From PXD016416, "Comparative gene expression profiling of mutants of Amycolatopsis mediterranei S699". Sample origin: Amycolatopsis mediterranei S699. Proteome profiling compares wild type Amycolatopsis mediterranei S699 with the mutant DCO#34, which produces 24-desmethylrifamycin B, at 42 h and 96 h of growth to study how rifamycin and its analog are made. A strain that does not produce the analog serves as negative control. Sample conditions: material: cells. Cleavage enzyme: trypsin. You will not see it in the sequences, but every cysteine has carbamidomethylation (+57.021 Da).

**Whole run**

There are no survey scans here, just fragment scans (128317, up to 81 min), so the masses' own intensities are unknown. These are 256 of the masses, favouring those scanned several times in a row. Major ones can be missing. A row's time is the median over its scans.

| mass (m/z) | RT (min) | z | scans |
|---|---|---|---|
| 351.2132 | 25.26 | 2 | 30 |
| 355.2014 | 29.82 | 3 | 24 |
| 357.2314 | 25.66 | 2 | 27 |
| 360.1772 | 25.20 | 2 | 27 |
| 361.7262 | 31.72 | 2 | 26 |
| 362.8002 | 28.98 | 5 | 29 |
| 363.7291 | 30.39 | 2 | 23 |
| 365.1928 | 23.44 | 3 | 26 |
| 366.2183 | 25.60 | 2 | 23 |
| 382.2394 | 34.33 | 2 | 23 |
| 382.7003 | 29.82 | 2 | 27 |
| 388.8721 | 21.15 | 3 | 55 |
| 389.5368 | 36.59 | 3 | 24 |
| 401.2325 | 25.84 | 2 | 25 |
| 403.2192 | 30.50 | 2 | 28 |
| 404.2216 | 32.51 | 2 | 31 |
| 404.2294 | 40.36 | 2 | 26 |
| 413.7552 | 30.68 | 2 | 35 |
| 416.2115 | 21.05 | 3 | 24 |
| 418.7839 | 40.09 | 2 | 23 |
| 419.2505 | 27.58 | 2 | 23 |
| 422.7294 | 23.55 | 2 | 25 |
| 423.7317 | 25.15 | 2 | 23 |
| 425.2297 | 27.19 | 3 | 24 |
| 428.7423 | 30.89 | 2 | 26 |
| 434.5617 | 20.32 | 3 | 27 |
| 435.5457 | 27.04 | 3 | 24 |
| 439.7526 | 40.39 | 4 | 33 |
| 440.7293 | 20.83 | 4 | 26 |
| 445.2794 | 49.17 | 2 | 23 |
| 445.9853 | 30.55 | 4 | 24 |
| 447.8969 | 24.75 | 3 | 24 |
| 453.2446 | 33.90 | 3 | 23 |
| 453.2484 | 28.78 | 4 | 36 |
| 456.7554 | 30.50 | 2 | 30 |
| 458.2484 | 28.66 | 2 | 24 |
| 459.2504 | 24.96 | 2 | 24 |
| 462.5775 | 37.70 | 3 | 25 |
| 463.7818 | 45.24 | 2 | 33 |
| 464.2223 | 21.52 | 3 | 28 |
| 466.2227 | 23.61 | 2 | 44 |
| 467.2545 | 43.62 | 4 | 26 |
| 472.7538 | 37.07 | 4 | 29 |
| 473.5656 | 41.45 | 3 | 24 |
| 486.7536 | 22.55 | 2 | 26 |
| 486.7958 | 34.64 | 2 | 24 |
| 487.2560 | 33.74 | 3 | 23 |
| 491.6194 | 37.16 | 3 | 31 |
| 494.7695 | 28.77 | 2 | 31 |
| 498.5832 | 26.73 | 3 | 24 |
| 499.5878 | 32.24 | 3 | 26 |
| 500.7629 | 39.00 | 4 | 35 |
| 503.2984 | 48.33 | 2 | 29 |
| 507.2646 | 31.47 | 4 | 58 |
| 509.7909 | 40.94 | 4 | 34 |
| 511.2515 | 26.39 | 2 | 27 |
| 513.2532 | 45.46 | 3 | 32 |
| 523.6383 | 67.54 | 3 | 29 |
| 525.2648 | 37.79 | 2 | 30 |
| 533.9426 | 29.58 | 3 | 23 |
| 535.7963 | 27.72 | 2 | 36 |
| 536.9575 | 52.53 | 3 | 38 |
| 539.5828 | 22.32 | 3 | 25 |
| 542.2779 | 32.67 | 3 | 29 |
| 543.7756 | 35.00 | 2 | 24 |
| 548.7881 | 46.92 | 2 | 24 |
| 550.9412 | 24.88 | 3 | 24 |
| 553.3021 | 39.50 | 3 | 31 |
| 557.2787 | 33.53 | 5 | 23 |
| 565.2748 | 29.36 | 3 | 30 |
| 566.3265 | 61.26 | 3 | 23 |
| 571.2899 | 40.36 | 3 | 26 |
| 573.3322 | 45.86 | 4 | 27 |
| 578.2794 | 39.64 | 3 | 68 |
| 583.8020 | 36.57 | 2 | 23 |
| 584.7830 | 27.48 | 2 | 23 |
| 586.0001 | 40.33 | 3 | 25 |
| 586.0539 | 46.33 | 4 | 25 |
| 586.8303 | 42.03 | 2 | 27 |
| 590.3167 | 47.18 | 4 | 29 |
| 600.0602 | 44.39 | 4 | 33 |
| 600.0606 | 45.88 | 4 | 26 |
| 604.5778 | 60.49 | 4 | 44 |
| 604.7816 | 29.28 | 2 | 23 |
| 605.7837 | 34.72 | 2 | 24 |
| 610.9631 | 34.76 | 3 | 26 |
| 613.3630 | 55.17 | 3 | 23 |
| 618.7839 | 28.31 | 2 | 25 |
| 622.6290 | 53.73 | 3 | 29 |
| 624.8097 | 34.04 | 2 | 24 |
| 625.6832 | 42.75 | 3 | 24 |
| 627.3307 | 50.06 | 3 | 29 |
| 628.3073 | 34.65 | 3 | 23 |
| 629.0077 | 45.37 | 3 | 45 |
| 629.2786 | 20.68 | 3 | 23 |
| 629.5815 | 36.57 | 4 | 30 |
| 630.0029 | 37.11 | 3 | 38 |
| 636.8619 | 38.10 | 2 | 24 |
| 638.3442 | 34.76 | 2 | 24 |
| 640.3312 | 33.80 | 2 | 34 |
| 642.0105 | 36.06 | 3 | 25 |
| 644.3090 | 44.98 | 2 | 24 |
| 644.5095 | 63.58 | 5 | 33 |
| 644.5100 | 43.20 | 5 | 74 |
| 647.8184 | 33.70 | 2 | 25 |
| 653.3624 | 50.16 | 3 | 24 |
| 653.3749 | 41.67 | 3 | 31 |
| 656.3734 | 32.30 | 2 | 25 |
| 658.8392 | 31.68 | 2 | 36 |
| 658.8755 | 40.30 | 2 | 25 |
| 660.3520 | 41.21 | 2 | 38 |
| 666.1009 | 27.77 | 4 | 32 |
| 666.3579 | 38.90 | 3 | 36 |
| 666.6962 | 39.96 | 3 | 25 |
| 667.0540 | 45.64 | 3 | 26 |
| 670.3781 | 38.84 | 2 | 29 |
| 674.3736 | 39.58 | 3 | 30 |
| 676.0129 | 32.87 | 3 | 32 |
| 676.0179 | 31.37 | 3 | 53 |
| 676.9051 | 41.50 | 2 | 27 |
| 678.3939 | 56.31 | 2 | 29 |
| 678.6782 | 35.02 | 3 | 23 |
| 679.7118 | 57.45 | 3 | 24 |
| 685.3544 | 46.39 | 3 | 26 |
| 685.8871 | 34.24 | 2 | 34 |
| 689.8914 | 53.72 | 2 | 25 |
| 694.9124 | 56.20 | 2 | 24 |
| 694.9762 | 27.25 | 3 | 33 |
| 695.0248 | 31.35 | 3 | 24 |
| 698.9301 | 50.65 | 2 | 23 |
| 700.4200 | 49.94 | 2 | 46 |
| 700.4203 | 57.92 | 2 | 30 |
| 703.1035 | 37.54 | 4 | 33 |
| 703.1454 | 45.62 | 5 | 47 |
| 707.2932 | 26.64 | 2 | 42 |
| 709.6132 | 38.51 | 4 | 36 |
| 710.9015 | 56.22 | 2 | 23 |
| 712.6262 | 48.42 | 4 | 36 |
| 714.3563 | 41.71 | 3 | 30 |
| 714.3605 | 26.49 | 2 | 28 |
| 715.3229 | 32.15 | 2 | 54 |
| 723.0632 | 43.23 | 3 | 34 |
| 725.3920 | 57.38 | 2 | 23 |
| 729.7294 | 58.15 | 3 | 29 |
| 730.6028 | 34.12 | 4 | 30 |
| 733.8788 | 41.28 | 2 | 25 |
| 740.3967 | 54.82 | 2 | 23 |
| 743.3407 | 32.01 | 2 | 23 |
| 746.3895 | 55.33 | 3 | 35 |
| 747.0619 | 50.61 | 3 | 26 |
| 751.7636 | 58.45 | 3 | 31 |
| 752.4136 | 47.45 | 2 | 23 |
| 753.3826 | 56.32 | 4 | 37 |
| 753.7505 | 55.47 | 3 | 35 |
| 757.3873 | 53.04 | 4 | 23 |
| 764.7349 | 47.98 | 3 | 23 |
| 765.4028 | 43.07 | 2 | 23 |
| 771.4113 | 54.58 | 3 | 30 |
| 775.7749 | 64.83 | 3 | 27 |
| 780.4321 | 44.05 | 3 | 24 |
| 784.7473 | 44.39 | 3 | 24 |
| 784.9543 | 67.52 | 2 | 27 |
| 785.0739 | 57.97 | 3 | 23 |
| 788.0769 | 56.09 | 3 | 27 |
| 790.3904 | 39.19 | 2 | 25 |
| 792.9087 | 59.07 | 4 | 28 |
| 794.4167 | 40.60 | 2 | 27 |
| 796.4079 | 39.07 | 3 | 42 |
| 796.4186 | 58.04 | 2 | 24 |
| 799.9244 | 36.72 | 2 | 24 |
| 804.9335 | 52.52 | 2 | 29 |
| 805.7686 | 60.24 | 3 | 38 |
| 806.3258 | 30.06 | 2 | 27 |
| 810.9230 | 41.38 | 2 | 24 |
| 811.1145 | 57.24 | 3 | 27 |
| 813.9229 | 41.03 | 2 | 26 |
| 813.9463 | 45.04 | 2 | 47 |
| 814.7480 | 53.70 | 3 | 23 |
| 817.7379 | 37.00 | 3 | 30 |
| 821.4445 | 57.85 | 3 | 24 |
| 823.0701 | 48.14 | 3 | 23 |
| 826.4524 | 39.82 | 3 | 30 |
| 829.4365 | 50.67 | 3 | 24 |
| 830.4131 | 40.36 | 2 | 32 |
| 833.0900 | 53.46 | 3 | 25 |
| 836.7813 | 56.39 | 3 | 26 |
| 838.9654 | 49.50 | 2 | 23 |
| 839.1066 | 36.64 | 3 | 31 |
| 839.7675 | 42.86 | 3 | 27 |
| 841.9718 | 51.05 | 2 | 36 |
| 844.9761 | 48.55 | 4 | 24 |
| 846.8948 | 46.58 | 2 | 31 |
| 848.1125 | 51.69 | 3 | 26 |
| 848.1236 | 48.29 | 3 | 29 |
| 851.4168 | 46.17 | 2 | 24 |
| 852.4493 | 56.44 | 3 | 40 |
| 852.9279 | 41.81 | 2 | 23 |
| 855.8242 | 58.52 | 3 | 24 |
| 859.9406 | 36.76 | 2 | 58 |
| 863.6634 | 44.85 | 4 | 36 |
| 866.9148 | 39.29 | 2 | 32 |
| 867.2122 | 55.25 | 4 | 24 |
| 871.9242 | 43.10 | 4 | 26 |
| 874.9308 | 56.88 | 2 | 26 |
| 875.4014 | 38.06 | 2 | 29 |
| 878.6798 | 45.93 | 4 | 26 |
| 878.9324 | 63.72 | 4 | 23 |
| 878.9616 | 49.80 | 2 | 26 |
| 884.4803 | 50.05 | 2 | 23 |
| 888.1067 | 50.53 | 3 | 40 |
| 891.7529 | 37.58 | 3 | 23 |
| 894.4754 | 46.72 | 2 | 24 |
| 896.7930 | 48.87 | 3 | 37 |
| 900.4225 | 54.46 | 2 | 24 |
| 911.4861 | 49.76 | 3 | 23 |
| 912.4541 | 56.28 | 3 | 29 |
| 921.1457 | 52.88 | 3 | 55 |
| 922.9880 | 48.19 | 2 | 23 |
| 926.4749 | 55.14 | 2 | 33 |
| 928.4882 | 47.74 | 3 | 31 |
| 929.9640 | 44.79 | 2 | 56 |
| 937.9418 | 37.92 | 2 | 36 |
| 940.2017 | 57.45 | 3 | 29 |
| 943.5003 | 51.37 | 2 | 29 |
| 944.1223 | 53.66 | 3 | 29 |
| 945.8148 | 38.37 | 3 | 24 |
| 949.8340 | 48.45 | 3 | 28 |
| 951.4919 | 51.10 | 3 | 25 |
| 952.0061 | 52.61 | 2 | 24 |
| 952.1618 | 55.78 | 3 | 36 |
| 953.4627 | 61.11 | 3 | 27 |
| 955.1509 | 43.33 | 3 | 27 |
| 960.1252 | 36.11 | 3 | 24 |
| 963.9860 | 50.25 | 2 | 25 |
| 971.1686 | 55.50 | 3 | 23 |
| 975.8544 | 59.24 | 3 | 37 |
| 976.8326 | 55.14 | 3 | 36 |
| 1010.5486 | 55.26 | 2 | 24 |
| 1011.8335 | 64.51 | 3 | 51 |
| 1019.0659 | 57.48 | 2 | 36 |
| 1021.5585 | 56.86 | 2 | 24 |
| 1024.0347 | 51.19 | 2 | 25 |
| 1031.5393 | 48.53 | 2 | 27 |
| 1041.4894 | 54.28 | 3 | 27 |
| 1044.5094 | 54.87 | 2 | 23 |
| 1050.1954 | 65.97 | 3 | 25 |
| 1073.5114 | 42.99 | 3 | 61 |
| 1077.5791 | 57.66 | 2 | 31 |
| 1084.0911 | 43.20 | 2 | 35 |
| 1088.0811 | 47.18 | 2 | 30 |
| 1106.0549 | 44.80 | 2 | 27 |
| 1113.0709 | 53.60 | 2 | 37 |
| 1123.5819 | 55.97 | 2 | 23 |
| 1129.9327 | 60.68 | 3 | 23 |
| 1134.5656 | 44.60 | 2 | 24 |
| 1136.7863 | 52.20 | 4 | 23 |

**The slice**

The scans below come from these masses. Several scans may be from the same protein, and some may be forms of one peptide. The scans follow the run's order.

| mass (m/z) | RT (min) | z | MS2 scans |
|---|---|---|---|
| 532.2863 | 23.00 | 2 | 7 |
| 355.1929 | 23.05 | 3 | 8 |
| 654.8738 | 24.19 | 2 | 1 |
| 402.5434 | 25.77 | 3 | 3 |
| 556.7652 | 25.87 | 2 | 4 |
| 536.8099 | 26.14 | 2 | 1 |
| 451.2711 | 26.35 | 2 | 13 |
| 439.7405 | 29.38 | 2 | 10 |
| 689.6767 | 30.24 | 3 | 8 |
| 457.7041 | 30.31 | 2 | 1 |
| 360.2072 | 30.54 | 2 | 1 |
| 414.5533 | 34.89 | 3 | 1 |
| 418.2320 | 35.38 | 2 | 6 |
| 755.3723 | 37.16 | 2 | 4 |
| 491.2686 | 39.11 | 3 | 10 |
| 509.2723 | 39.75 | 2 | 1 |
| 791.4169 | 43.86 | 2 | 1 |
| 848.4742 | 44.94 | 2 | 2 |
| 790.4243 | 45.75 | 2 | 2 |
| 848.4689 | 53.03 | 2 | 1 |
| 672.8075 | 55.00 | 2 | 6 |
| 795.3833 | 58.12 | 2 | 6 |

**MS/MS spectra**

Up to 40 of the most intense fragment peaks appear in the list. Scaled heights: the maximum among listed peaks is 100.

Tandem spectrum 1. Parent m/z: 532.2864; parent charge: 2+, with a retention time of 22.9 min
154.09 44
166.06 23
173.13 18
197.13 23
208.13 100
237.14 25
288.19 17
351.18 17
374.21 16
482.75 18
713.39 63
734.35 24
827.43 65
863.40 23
Peptide: VHNPNEVVR
Estimated probability: 90%
Source protein: CTP synthase (pyrG, A0A9R0P1N3)
Annotation: b2 237.14, b3 351.18, y8^2 482.75, y6 713.39, y7 827.43

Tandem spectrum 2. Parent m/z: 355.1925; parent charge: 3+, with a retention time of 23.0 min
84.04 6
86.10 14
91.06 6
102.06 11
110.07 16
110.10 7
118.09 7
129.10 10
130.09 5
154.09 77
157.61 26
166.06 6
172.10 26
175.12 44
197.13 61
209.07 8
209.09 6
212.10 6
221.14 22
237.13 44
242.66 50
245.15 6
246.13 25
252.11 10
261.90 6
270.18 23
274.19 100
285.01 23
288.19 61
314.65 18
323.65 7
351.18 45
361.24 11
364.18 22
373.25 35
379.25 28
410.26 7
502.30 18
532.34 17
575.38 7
Peptide: VHNPNEVVR
Estimated probability: 99%
Source protein: CTP synthase (pyrG, A0A9R0P1N3)
Annotation: immonium E-H2O 84.04, immonium E 102.06, immonium H 110.07, y1 175.12, b2 237.13, y2 274.19, b3 351.18, y3 373.25, y4 502.30

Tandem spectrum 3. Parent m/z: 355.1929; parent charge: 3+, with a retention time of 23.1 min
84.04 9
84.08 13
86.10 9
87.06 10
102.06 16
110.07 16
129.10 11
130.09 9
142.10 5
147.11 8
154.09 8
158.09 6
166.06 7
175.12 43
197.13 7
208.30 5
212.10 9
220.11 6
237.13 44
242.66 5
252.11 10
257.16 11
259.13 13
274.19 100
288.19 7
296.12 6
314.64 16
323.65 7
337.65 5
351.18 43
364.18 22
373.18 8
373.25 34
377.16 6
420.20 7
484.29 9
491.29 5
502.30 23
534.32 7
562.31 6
The same precursor as scan 2 and at about the same time. Shared peaks include that scan's b2, b3, y1, y2, y3 and y4.
Peptide: VHNPNEVVR
Estimated probability: 99%
Source protein: CTP synthase (pyrG, A0A9R0P1N3)
Annotation: immonium E-H2O 84.04, immonium N 87.06, immonium E 102.06, immonium H 110.07, y1-NH3 158.09, y1 175.12, NP internal 212.10, b2 237.13, HN internal 252.11, y2-NH3 257.16, y2 274.19, b6-NH3^2 337.65, b3 351.18, y3 373.25, y4-H2O 484.29, y4 502.30

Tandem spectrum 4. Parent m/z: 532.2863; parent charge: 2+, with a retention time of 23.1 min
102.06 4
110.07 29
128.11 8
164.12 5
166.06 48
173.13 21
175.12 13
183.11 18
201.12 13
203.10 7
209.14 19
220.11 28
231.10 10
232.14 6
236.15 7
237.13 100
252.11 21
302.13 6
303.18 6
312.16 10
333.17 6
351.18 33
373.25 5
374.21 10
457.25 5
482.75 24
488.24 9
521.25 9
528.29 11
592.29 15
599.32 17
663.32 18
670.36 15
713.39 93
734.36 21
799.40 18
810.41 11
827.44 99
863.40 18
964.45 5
The same precursor as scan 1 and at about the same time. Recurring here: that scan's b2, b3, y6, y7 and y8^2.
Peptide: VHNPNEVVR
Estimated probability: 99%
Source protein: CTP synthase (pyrG, A0A9R0P1N3)
Annotation: immonium E 102.06, immonium H 110.07, y1 175.12, a2 209.14, b2 237.13, HN internal 252.11, b3-H2O 333.17, b3 351.18, y3 373.25, y8^2 482.75, y6 713.39, y7-NH3 810.41, y7 827.44
Probably co-isolated: VTEAAAM(ox)AAGR (2+, m/z 532.26): b2 201.12, y2 232.14, y3 303.18, y4 374.21, y5 521.25, y6 592.29, y7 663.32, y8 734.36, y9 863.40, y10 964.45

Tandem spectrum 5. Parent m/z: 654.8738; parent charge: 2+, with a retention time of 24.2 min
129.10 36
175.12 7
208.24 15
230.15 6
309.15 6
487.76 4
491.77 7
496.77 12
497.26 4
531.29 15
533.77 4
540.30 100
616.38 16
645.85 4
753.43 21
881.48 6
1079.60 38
Peptide: TKPTQHSVAALR
Estimated probability: 99%
Source protein: CTP synthase (pyrG, A0A9R0P1N3)
Annotation: y1 175.12, b2 230.15, y9^2 491.77, y10-H2O^2 531.29, y10^2 540.30, y6 616.38, y7 753.43, y8 881.48, y10 1079.60

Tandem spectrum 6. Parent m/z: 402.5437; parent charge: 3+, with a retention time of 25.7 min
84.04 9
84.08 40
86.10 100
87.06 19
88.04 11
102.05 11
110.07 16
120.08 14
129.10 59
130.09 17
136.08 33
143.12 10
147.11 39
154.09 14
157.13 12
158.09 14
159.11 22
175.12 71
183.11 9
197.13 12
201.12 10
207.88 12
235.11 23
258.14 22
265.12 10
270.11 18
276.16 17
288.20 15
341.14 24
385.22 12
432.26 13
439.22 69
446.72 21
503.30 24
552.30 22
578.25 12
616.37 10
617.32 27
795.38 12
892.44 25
Peptide: NAKPGDALYEK
Estimated probability: 99%
Source protein: phospholipase C (RAM_16410, A0A9R0NWC9)
Annotation: immonium E-H2O 84.04, immonium K-NH3 84.08, immonium L/I 86.10, a1 87.06, immonium D 88.04, immonium E 102.05, y1-H2O 129.10, y1-NH3 130.09, immonium Y 136.08, y1 147.11, a2 158.09, y2-H2O 258.14, PGD internal 270.11, y2 276.16, PGDA internal 341.14, y3 439.22, y8^2 446.72, y4 552.30, y7 795.38, y8 892.44

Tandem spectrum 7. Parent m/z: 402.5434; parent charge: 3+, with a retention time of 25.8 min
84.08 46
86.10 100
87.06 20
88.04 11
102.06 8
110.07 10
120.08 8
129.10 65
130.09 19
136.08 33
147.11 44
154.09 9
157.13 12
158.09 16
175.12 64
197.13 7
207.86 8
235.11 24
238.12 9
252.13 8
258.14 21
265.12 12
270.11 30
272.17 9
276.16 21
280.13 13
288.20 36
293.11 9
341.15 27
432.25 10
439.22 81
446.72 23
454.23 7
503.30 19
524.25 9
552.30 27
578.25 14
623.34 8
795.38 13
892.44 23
The same precursor as scan 6 and at about the same time. Recurring here: that scan's y1, y2, y3, y4, y7, y8 and y8^2.
Peptide: NAKPGDALYEK
Estimated probability: 99%
Source protein: phospholipase C (RAM_16410, A0A9R0NWC9)
Annotation: immonium K-NH3 84.08, immonium L/I 86.10, a1 87.06, immonium D 88.04, immonium E 102.06, y1-H2O 129.10, y1-NH3 130.09, immonium Y 136.08, y1 147.11, a2 158.09, y2-H2O 258.14, YE-CO internal 265.12, PGD internal 270.11, y2 276.16, YE internal 293.11, PGDA internal 341.15, y3 439.22, y8^2 446.72, PGDAL internal 454.23, y4 552.30, y5 623.34, y7 795.38, y8 892.44

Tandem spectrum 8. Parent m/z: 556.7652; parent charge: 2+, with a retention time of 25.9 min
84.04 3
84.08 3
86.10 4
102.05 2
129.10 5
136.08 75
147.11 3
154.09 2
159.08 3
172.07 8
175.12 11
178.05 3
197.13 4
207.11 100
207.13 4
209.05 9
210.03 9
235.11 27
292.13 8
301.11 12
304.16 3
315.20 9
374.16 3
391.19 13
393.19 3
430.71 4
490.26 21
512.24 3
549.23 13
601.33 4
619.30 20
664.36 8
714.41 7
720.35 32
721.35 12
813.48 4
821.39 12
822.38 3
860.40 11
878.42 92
Peptide: AYGTTEVSER
Estimated probability: 99%
Source protein: CTP synthase (pyrG, A0A9R0P1N3)
Annotation: immonium E-H2O 84.04, immonium E 102.05, immonium Y 136.08, GT internal 159.08, y1 175.12, a2 207.11, b2 235.11, b3 292.13, y2 304.16, y3-NH3 374.16, y3 391.19, y8-H2O^2 430.71, y4 490.26, y9-H2O^2 512.24, y5 619.30, y6 720.35, y7 821.39, y8-H2O 860.40, y8 878.42
Probably co-isolated: NGEVLTGQPAK (2+, m/z 557.30): y1 147.11, b2 172.07, b3 301.11, y3 315.20, y6 601.33, y7 714.41, y8 813.48

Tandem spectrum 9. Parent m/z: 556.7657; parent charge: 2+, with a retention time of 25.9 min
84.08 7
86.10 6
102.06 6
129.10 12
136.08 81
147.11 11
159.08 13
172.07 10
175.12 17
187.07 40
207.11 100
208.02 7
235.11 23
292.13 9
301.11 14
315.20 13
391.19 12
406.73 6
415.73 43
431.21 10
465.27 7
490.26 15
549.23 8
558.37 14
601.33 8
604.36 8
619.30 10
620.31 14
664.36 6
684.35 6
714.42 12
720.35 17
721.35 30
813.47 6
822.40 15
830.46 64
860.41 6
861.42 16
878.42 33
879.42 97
Same precursor as scan 8 and at about the same time. Recurring here: scan 8's b2, b3, y1, y3, y4, y5, y6 and y8.
Peptide: AYGTTEVSER
Estimated probability: 99%
Source protein: CTP synthase (pyrG, A0A9R0P1N3)
Annotation: immonium E 102.06, immonium Y 136.08, y1 175.12, a2 207.11, b2 235.11, b3 292.13, y3 391.19, TTEV internal 431.21, y4 490.26, y5 619.30, y6 720.35, y8-H2O 860.41, y8 878.42

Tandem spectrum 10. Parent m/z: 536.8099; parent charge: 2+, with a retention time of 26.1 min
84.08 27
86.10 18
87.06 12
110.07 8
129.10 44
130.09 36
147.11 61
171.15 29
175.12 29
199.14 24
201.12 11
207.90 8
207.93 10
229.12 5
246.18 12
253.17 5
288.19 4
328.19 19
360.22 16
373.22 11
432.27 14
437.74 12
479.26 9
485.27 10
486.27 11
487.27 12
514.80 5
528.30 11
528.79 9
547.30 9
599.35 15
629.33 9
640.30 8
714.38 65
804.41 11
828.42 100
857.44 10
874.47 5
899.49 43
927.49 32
Peptide: VVEVVDTRR
Estimated probability: 99%
Source protein: phospholipase C (RAM_16410, A0A9R0NWC9)
Annotation: a2 171.15, y1 175.12, b2 199.14, b3 328.19, y6^2 373.22, y3 432.27, y7^2 437.74, y8^2 487.27, precursor-NH3^2 528.30, y4 547.30, y5-NH3 629.33, y7-NH3 857.44, y7 874.47
Probably co-isolated: LRSEIDNVK (2+, m/z 537.30): y1 147.11, y2 246.18, y3 360.22, b4 486.27, b5 599.35, b6 714.38, y7 804.41, b7 828.42, b8 927.49

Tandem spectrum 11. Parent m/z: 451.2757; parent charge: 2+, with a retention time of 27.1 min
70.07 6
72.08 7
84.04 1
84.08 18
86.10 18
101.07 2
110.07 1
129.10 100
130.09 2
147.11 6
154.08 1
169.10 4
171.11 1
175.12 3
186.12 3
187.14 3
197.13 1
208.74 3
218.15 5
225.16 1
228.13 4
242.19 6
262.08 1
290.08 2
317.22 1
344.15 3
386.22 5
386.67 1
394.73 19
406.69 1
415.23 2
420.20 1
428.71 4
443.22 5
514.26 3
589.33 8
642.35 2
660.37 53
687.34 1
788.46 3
Peptide: LKAGSQVAK
Estimated probability: 99%
Source protein: CTP synthase (pyrG, A0A9R0P1N3)
Annotation: immonium V 72.08, immonium Q-NH3 84.04, immonium K-NH3 84.08, immonium L/I 86.10, immonium Q 101.07, y1-H2O 129.10, y1-NH3 130.09, y1 147.11, VA internal 171.11, y2 218.15, b2-NH3 225.16, QV internal 228.13, b2 242.19, y3 317.22, AGSQ internal 344.15, y8-NH3^2 386.22, y8^2 394.73, y6 589.33, y7-H2O 642.35, y7 660.37, y8 788.46

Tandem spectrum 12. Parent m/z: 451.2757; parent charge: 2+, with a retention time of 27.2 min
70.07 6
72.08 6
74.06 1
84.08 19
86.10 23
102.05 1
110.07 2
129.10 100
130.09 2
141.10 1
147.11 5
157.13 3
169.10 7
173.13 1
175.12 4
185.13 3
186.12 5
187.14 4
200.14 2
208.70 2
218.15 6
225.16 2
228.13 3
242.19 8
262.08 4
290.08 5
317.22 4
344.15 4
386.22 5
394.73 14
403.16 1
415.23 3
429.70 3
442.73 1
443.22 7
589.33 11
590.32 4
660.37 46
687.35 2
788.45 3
The same precursor as scan 11 and at about the same time. The peaks in common include that scan's b2, y1, y2, y3, y6, y7, y8 and y8^2.
Peptide: LKAGSQVAK
Estimated probability: 99%
Source protein: CTP synthase (pyrG, A0A9R0P1N3)
Annotation: immonium V 72.08, immonium K-NH3 84.08, immonium L/I 86.10, y1-H2O 129.10, y1-NH3 130.09, y1 147.11, y2-H2O 200.14, y2 218.15, b2-NH3 225.16, QV internal 228.13, b2 242.19, y3 317.22, AGSQ internal 344.15, y8-NH3^2 386.22, y8^2 394.73, y6 589.33, y7 660.37, y8 788.45

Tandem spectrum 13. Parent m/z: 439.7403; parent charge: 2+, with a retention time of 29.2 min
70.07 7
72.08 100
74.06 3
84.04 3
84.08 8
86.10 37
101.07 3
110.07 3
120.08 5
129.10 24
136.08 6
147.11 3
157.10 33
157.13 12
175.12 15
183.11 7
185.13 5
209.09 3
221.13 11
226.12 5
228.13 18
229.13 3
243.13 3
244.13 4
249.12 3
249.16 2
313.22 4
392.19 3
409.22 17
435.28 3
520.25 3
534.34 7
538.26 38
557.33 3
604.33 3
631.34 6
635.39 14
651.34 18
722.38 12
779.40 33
Peptide: VGAIEYAR
Estimated probability: 99%
Source protein: CTP synthase (pyrG, A0A9R0P1N3)
Annotation: immonium V 72.08, immonium E-H2O 84.04, immonium L/I 86.10, a2 129.10, immonium Y 136.08, b2 157.10, AI-CO internal 157.13, y1 175.12, AI internal 185.13, b3 228.13, y2-NH3 229.13, IE internal 243.13, y3-NH3 392.19, y3 409.22, y4-H2O 520.25, y4 538.26, y5 651.34, y6 722.38, y7 779.40

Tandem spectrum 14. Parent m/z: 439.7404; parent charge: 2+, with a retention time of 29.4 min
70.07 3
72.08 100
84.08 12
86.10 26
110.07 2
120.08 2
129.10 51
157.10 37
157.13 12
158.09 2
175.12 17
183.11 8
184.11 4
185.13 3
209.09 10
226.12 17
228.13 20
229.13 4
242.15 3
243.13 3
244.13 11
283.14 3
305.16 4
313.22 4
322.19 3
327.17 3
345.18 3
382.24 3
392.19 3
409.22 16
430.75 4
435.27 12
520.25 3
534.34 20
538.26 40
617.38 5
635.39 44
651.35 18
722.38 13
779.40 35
The same precursor as scan 13 and at about the same time. Recurring here: that scan's b2, b3, y1, y3, y4, y5, y6 and y7.
Peptide: VGAIEYAR
Estimated probability: 99%
Source protein: CTP synthase (pyrG, A0A9R0P1N3)
Annotation: immonium V 72.08, immonium L/I 86.10, a2 129.10, b2 157.10, AI-CO internal 157.13, y1-NH3 158.09, y1 175.12, AI internal 185.13, b3 228.13, GAI internal 242.15, IE internal 243.13, y3-NH3 392.19, y3 409.22, y4-H2O 520.25, y4 538.26, y5 651.35, y6 722.38, y7 779.40
Probably co-isolated: DKTVIFR (2+, m/z 439.76): b2 244.13, y2 322.19, b3 345.18, y3 435.27, y4 534.34, y5 635.39

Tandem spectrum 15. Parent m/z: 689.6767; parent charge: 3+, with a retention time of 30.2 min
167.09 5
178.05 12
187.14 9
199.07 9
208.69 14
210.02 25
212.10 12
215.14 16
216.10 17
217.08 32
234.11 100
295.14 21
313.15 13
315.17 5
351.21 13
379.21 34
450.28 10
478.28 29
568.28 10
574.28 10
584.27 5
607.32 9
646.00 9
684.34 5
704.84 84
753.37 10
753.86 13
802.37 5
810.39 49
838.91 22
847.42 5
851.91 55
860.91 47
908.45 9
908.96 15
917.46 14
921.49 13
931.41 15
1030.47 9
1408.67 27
Peptide: LAGHVETGRPSTSDPNTLTN
Estimated probability: 90%
Source protein: phospholipase C (RAM_16410, A0A9R0NWC9)
Annotation: TL-CO internal 187.14, PN internal 212.10, TL internal 215.14, y2-H2O 216.10, y2-NH3 217.08, y2 234.11, PNT-H2O internal 295.14, PNT internal 313.15, a4 351.21, b4 379.21, a5 450.28, b5 478.28, b6 607.32, b14^2 704.84, b15^2 753.37, b16^2 810.39, b17-H2O^2 851.91, b17^2 860.91, b18-H2O^2 908.45, b18-NH3^2 908.96, b18^2 917.46, b9 921.49, b14 1408.67

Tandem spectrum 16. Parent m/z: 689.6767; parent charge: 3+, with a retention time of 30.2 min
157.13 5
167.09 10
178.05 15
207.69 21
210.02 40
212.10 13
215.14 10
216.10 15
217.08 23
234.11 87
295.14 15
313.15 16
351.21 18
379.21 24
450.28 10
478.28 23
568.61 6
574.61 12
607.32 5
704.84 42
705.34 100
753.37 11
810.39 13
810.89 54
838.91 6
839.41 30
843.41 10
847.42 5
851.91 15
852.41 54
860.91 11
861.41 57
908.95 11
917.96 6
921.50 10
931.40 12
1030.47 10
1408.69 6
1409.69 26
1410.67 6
The same precursor as scan 15 and at about the same time. Shared peaks include that scan's b6, b9, b14, b14^2, b15^2, b16^2, b17^2 and y2.
Peptide: LAGHVETGRPSTSDPNTLTN
Estimated probability: 90%
Source protein: phospholipase C (RAM_16410, A0A9R0NWC9)
Annotation: a2 157.13, PN internal 212.10, TL internal 215.14, y2-H2O 216.10, y2-NH3 217.08, y2 234.11, PNT-H2O internal 295.14, PNT internal 313.15, a4 351.21, b4 379.21, a5 450.28, b5 478.28, b6 607.32, b14^2 704.84, b15^2 753.37, b16^2 810.39, b17-H2O^2 851.91, b17-NH3^2 852.41, b17^2 860.91, b18-NH3^2 908.95, b9 921.50, b14 1408.69

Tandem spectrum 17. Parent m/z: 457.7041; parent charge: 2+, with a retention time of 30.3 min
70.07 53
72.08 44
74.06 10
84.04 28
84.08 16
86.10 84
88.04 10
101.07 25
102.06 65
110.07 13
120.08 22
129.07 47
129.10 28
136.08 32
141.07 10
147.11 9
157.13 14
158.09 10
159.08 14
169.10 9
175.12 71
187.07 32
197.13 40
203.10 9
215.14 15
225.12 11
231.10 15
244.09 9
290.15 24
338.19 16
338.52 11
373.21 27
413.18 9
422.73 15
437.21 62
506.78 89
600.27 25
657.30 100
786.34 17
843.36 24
Peptide: AGEGYFDR
Estimated probability: 99%
Source protein: phospholipase C (RAM_16410, A0A9R0NWC9)
Annotation: immonium E-H2O 84.04, immonium D 88.04, a2 101.07, immonium E 102.06, immonium F 120.08, b2 129.07, immonium Y 136.08, y1-NH3 158.09, GE-CO internal 159.08, y1 175.12, GE internal 187.07, GEG internal 244.09, y2 290.15, y7-H2O^2 413.18, y3 437.21, y4 600.27, y5 657.30, y6 786.34, y7 843.36

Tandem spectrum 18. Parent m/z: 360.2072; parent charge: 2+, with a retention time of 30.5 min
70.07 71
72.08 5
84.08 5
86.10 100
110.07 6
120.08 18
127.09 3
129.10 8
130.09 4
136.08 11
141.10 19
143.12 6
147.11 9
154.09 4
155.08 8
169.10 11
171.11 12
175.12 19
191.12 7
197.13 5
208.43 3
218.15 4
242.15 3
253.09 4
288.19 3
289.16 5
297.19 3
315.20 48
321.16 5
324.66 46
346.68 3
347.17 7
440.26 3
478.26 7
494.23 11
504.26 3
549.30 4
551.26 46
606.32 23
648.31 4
Peptide: LGAYPAK
Estimated probability: 99%
Source protein: CTP synthase (pyrG, A0A9R0P1N3)
Annotation: immonium P 70.07, immonium K-NH3 84.08, immonium L/I 86.10, y1-H2O 129.10, y1-NH3 130.09, immonium Y 136.08, a2 143.12, y1 147.11, b2 171.11, y2 218.15, b3 242.15, y3-H2O 297.19, y3 315.20, y4 478.26, y5 549.30, y6 606.32
Probably co-isolated: APGFGDR (2+, m/z 360.18): b2 169.10, y1 175.12, y3 347.17, y4 494.23, y5 551.26, y6 648.31

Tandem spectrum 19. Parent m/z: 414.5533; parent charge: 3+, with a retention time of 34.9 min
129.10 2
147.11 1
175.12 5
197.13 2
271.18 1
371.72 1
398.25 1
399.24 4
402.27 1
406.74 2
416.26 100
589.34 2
Peptide: TPEAAADAVAVAR
Estimated probability: 50%
Source protein: FAD-linked oxidase (RAM_33695, A0A9R0P2R2), if the peptide is right
Annotation: y1 175.12, y4-H2O 398.25, y4-NH3 399.24, y4 416.26

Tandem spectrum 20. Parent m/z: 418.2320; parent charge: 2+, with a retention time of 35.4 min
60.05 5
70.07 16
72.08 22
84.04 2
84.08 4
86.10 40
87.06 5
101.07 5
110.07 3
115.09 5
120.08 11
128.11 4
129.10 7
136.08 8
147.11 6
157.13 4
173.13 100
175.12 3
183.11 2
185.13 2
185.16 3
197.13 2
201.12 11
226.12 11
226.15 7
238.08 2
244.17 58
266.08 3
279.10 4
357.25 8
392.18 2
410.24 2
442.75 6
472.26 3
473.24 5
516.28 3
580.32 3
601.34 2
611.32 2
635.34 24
Peptide: SIYDIPK
Estimated probability: 90%
Source protein: CTP synthase (pyrG, A0A9R0P1N3)
Annotation: a1 60.05, immonium P 70.07, immonium K-NH3 84.08, immonium L/I 86.10, y1-H2O 129.10, immonium Y 136.08, y1 147.11, a2 173.13, b2-H2O 183.11, b2 201.12, y2-H2O 226.15, y2 244.17, YD internal 279.10, y3 357.25, IYD internal 392.18, y5 635.34

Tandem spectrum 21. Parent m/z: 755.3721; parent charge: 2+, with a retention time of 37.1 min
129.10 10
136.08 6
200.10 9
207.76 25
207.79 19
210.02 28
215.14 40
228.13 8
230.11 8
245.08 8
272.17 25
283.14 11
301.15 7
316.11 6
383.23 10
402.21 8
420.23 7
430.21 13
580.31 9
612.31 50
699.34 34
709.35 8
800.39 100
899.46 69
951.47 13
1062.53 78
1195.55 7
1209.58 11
Peptide: AGATFYVTSPGGEPR
Estimated probability: 99%
Source protein: phospholipase C (RAM_16410, A0A9R0NWC9)
Annotation: immonium Y 136.08, b3 200.10, GAT internal 230.11, y2 272.17, b4-H2O 283.14, b4 301.15, b5-H2O 430.21, y6 612.31, y7 699.34, y8 800.39, y9 899.46, y10 1062.53, y11 1209.58

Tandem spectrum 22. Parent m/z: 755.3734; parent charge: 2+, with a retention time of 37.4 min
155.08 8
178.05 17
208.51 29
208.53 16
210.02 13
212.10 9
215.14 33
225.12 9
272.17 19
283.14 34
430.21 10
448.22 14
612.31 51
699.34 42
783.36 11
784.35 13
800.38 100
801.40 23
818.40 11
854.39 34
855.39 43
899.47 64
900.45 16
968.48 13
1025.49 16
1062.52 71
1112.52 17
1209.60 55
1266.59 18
Same precursor as scan 21 and at about the same time. Recurring here: that scan's y2, y6, y7, y8, y9 and y10.
Peptide: AGATFYVTSPGGEPR
Estimated probability: 99%
Source protein: phospholipase C (RAM_16410, A0A9R0NWC9)
Annotation: PG internal 155.08, PGG internal 212.10, y2 272.17, b4-H2O 283.14, b5-H2O 430.21, b5 448.22, y6 612.31, y7 699.34, y8-NH3 783.36, y8 800.38, y9 899.47, y10 1062.52, y11 1209.60

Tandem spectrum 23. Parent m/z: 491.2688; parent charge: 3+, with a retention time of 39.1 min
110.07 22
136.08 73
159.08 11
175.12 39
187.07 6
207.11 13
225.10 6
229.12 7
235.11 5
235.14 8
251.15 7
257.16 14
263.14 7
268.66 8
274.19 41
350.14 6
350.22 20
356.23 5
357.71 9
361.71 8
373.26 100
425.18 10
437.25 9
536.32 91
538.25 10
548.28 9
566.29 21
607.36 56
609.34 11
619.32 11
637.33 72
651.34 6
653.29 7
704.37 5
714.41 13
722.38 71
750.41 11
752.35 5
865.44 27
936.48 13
Peptide: VLHSEALDAYVVR
Estimated probability: 99%
Source protein: CTP synthase (pyrG, A0A9R0P1N3)
Annotation: immonium H 110.07, immonium Y 136.08, DA-CO internal 159.08, y1 175.12, DA internal 187.07, AY-CO internal 207.11, HS internal 225.10, LD internal 229.12, AY internal 235.11, YV-CO internal 235.14, LH internal 251.15, y2-NH3 257.16, YV internal 263.14, y4^2 268.66, y2 274.19, DAY internal 350.14, b3 350.22, y3-NH3 356.23, y3 373.26, HSEA internal 425.18, b4 437.25, y4 536.32, b5-H2O 548.28, b5 566.29, y5 607.36, a6 609.34, b6-H2O 619.32, b6 637.33, y6-H2O 704.37, y6 722.38, b7 750.41, b8 865.44, b9 936.48

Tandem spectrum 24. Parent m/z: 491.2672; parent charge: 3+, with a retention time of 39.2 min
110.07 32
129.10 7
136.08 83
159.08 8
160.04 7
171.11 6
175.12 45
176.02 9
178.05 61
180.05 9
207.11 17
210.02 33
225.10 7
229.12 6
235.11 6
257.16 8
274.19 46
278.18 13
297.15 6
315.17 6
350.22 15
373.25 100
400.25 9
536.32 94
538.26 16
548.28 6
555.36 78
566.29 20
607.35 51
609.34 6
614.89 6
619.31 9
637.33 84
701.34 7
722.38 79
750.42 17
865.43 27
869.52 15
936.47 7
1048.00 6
Same precursor as scan 23 and at about the same time. The peaks in common include that scan's b8, b9, y1, y2, y3, y4, y5 and y6.
Peptide: VLHSEALDAYVVR
Estimated probability: 99%
Source protein: CTP synthase (pyrG, A0A9R0P1N3)
Annotation: immonium H 110.07, immonium Y 136.08, y1 175.12, AY-CO internal 207.11, HS internal 225.10, LD internal 229.12, AY internal 235.11, y2-NH3 257.16, y2 274.19, b3 350.22, y3 373.25, y4 536.32, b5-H2O 548.28, b5 566.29, y5 607.35, b6-H2O 619.31, b6 637.33, y6 722.38, b7 750.42, b8 865.43, b9 936.47

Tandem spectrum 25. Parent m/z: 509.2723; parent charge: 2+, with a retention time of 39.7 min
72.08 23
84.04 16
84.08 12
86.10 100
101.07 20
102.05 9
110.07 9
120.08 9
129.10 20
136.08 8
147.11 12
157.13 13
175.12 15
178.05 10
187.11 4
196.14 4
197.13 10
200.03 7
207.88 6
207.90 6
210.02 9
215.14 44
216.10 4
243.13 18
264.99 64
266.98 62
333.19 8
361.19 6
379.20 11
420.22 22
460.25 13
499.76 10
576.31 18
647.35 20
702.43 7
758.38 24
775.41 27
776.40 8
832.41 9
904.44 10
Peptide: LEQAGVSWK
Estimated probability: 99%
Source protein: phospholipase C (RAM_16410, A0A9R0NWC9)
Annotation: immonium V 72.08, immonium E-H2O 84.04, immonium K-NH3 84.08, immonium L/I 86.10, immonium Q 101.07, immonium E 102.05, y1-H2O 129.10, y1 147.11, VS internal 187.11, a2 215.14, b2 243.13, y2 333.19, y7-H2O^2 379.20, y3 420.22, y5 576.31, y6 647.35, y7-NH3 758.38, y7 775.41, y8 904.44

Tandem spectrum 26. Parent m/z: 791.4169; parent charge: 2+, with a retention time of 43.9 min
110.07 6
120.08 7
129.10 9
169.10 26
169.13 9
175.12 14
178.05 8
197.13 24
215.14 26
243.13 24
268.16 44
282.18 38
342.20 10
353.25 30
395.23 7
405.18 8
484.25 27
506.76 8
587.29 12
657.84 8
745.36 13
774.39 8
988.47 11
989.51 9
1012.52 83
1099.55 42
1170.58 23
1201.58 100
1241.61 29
Peptide: VPALPDTAGYLPPDR
Estimated probability: 90%
Source protein: phospholipase C (RAM_16410, A0A9R0NWC9)
Annotation: a2 169.13, y1 175.12, b2 197.13, b3 268.16, PAL internal 282.18, y4 484.25, y12^2 657.84, y9 989.51, y11 1201.58
Probably co-isolated: EIVAASPGLGTPEWR (2+, m/z 791.92): b2 243.13, b3 342.20, y4 587.29, y6 745.36, y9 1012.52, y10 1099.55

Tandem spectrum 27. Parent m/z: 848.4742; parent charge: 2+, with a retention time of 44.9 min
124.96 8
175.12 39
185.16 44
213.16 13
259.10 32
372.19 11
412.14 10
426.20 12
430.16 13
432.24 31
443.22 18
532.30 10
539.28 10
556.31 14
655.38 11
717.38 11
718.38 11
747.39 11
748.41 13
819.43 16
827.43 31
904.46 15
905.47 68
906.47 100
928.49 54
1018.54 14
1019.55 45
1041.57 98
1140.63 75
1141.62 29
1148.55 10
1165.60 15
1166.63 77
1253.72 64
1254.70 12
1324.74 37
Peptide: SGNLALVLTNSGPTPVR
Estimated probability: 99%
Source protein: phospholipase C (RAM_16410, A0A9R0NWC9)
Annotation: y1 175.12, LV-CO internal 185.16, LV internal 213.16, b3 259.10, b4 372.19, b5-NH3 426.20, b5 443.22, b6-NH3 539.28, b6 556.31, b7 655.38, y8 827.43, y9 928.49, y10 1041.57, y11 1140.63, y12 1253.72, y13 1324.74

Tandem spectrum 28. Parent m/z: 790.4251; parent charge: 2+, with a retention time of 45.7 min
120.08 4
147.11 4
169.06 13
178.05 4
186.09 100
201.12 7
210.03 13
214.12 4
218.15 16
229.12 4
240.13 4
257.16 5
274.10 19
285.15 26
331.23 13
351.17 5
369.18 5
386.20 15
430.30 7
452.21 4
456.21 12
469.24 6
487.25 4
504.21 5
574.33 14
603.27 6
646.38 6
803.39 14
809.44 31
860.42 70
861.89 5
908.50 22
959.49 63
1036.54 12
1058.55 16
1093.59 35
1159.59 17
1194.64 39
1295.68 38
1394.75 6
Peptide: ANVTTGQVYSEVIAK
Estimated probability: 90%
Source protein: CTP synthase (pyrG, A0A9R0P1N3)
Annotation: y1 147.11, b2-NH3 169.06, b2 186.09, y2-NH3 201.12, NV internal 214.12, y2 218.15, EV internal 229.12, a3 257.16, b3 285.15, y3 331.23, b4-NH3 369.18, b4 386.20, y4 430.30, b5-H2O 469.24, b5 487.25, y6 646.38, y7 809.44, y8 908.50, y10 1093.59, y11 1194.64, y12 1295.68, y13 1394.75
Probably co-isolated: SDAFTVVGGGDSAAAVR (2+, m/z 790.39): b3 274.10, y6 574.33, y9 803.39, y10 860.42, y11 959.49, y12 1058.55

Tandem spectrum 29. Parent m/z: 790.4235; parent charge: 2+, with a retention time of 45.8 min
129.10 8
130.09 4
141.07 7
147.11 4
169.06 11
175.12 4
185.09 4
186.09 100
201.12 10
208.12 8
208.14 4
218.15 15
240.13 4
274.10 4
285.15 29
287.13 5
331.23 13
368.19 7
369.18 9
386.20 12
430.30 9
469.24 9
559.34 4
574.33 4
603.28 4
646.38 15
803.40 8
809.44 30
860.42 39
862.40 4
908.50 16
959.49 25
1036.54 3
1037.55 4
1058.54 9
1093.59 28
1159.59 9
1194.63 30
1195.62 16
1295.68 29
Same precursor as scan 28 and at about the same time. Recurring here: scan 28's y3, y4, y6, y7, y8, y10, y11 and y12.
Peptide: ANVTTGQVYSEVIAK
Estimated probability: 99%
Source protein: CTP synthase (pyrG, A0A9R0P1N3)
Annotation: y1-H2O 129.10, y1-NH3 130.09, y1 147.11, b2-NH3 169.06, b2 186.09, y2-NH3 201.12, y2 218.15, b3 285.15, TGQ internal 287.13, y3 331.23, b4-H2O 368.19, b4-NH3 369.18, b4 386.20, y4 430.30, b5-H2O 469.24, y5 559.34, y6 646.38, y7 809.44, y8 908.50, y10 1093.59, y11 1194.63, y12 1295.68
Probably co-isolated: SDAFTVVGGGDSAAAVR (2+, m/z 790.39): y1 175.12, b3 274.10, y6 574.33, y9 803.40, y10 860.42, y11 959.49

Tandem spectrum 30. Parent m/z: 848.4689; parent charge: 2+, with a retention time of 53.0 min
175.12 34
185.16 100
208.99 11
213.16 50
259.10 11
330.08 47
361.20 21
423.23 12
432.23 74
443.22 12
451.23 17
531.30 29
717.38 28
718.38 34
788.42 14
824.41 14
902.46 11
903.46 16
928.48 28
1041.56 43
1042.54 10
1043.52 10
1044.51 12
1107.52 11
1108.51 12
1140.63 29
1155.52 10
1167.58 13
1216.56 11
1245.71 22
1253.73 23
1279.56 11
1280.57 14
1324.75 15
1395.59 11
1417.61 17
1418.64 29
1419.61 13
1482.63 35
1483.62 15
The same precursor as scan 27, but 8 min later. The peaks in common include that scan's b3, b5, y1, y9, y10, y11, y12 and y13.
Peptide: SGNLALVLTNSGPTPVR
Estimated probability: 90%
Source protein: phospholipase C (RAM_16410, A0A9R0NWC9)
Annotation: y1 175.12, b3 259.10, b5 443.22, y9 928.48, y10 1041.56, y11 1140.63, y12 1253.73, y13 1324.75

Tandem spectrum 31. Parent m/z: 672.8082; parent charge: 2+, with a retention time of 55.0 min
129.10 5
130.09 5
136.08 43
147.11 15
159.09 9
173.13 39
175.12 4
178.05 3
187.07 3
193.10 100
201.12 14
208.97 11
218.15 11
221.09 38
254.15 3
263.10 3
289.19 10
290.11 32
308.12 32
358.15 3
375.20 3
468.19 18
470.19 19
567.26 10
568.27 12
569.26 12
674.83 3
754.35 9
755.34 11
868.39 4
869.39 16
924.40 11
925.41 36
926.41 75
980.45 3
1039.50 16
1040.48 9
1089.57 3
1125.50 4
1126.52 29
Peptide: unidentified

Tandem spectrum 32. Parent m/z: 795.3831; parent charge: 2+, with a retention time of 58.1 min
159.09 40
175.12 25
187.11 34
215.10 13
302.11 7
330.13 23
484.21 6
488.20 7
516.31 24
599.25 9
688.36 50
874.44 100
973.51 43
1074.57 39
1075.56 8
Peptide: DVDWTVWGDLLDR
Estimated probability: 99%
Source protein: CTP synthase (pyrG, A0A9R0P1N3)
Annotation: immonium W 159.09, y1 175.12, a2 187.11, b2 215.10, DW internal 302.11, b3 330.13, y4 516.31, b5-H2O 599.25, y6 688.36, y7 874.44, y8 973.51, y9 1074.57

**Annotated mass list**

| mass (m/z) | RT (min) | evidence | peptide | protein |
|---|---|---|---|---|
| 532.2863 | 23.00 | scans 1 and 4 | VHNPNEVVR | pyrG |
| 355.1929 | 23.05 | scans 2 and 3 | VHNPNEVVR | pyrG |
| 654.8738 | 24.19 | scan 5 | TKPTQHSVAALR | pyrG |
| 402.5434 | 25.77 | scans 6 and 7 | NAKPGDALYEK | phospholipase C (A0A9R0NWC9) |
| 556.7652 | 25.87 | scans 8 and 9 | AYGTTEVSER | pyrG |
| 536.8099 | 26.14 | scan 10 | VVEVVDTRR | phospholipase C (A0A9R0NWC9) |
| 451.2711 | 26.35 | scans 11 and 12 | LKAGSQVAK | pyrG |
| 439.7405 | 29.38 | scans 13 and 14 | VGAIEYAR | pyrG |
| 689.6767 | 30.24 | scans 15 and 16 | LAGHVETGRPSTSDPNTLTN | phospholipase C (A0A9R0NWC9) |
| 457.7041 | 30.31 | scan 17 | AGEGYFDR | phospholipase C (A0A9R0NWC9) |
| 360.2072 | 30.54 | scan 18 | LGAYPAK | pyrG |
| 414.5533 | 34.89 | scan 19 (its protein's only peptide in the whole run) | TPEAAADAVAVAR (uncertain) | FAD-linked oxidase (A0A9R0P2R2), if the peptide is right (rests on one peptide) |
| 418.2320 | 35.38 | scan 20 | SIYDIPK | pyrG |
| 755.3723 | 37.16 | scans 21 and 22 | AGATFYVTSPGGEPR | phospholipase C (A0A9R0NWC9) |
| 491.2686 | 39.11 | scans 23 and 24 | VLHSEALDAYVVR | pyrG |
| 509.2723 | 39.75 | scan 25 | LEQAGVSWK | phospholipase C (A0A9R0NWC9) |
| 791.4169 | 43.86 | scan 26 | VPALPDTAGYLPPDR | phospholipase C (A0A9R0NWC9) |
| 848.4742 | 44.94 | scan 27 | SGNLALVLTNSGPTPVR | phospholipase C (A0A9R0NWC9) |
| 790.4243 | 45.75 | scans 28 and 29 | ANVTTGQVYSEVIAK | pyrG |
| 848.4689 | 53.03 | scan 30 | SGNLALVLTNSGPTPVR | phospholipase C (A0A9R0NWC9) |
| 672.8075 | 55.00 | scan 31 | unassigned | - |
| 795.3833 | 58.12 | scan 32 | DVDWTVWGDLLDR | pyrG |

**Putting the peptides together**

- Scans 1, 2, 3, 4, 5, 8, 9, 11, 12, 13, 14, 18, 20, 23, 24, 28, 29 and 32: 10 peptides of CTP synthase (pyrG, A0A9R0P1N3). These scans cover residues 51-65, 157-168, 212-231, 239-260, 333-340 and 406-431 of its 524 residues.
- Scans 6, 7, 10, 15, 16, 17, 21, 22, 25, 26, 27 and 30: 8 peptides of phospholipase C (RAM_16410, A0A9R0NWC9). These scans cover residues 211-219, 258-268, 277-284, 453-467, 520-534, 586-602, 624-632 and 653-672 of its 672 residues.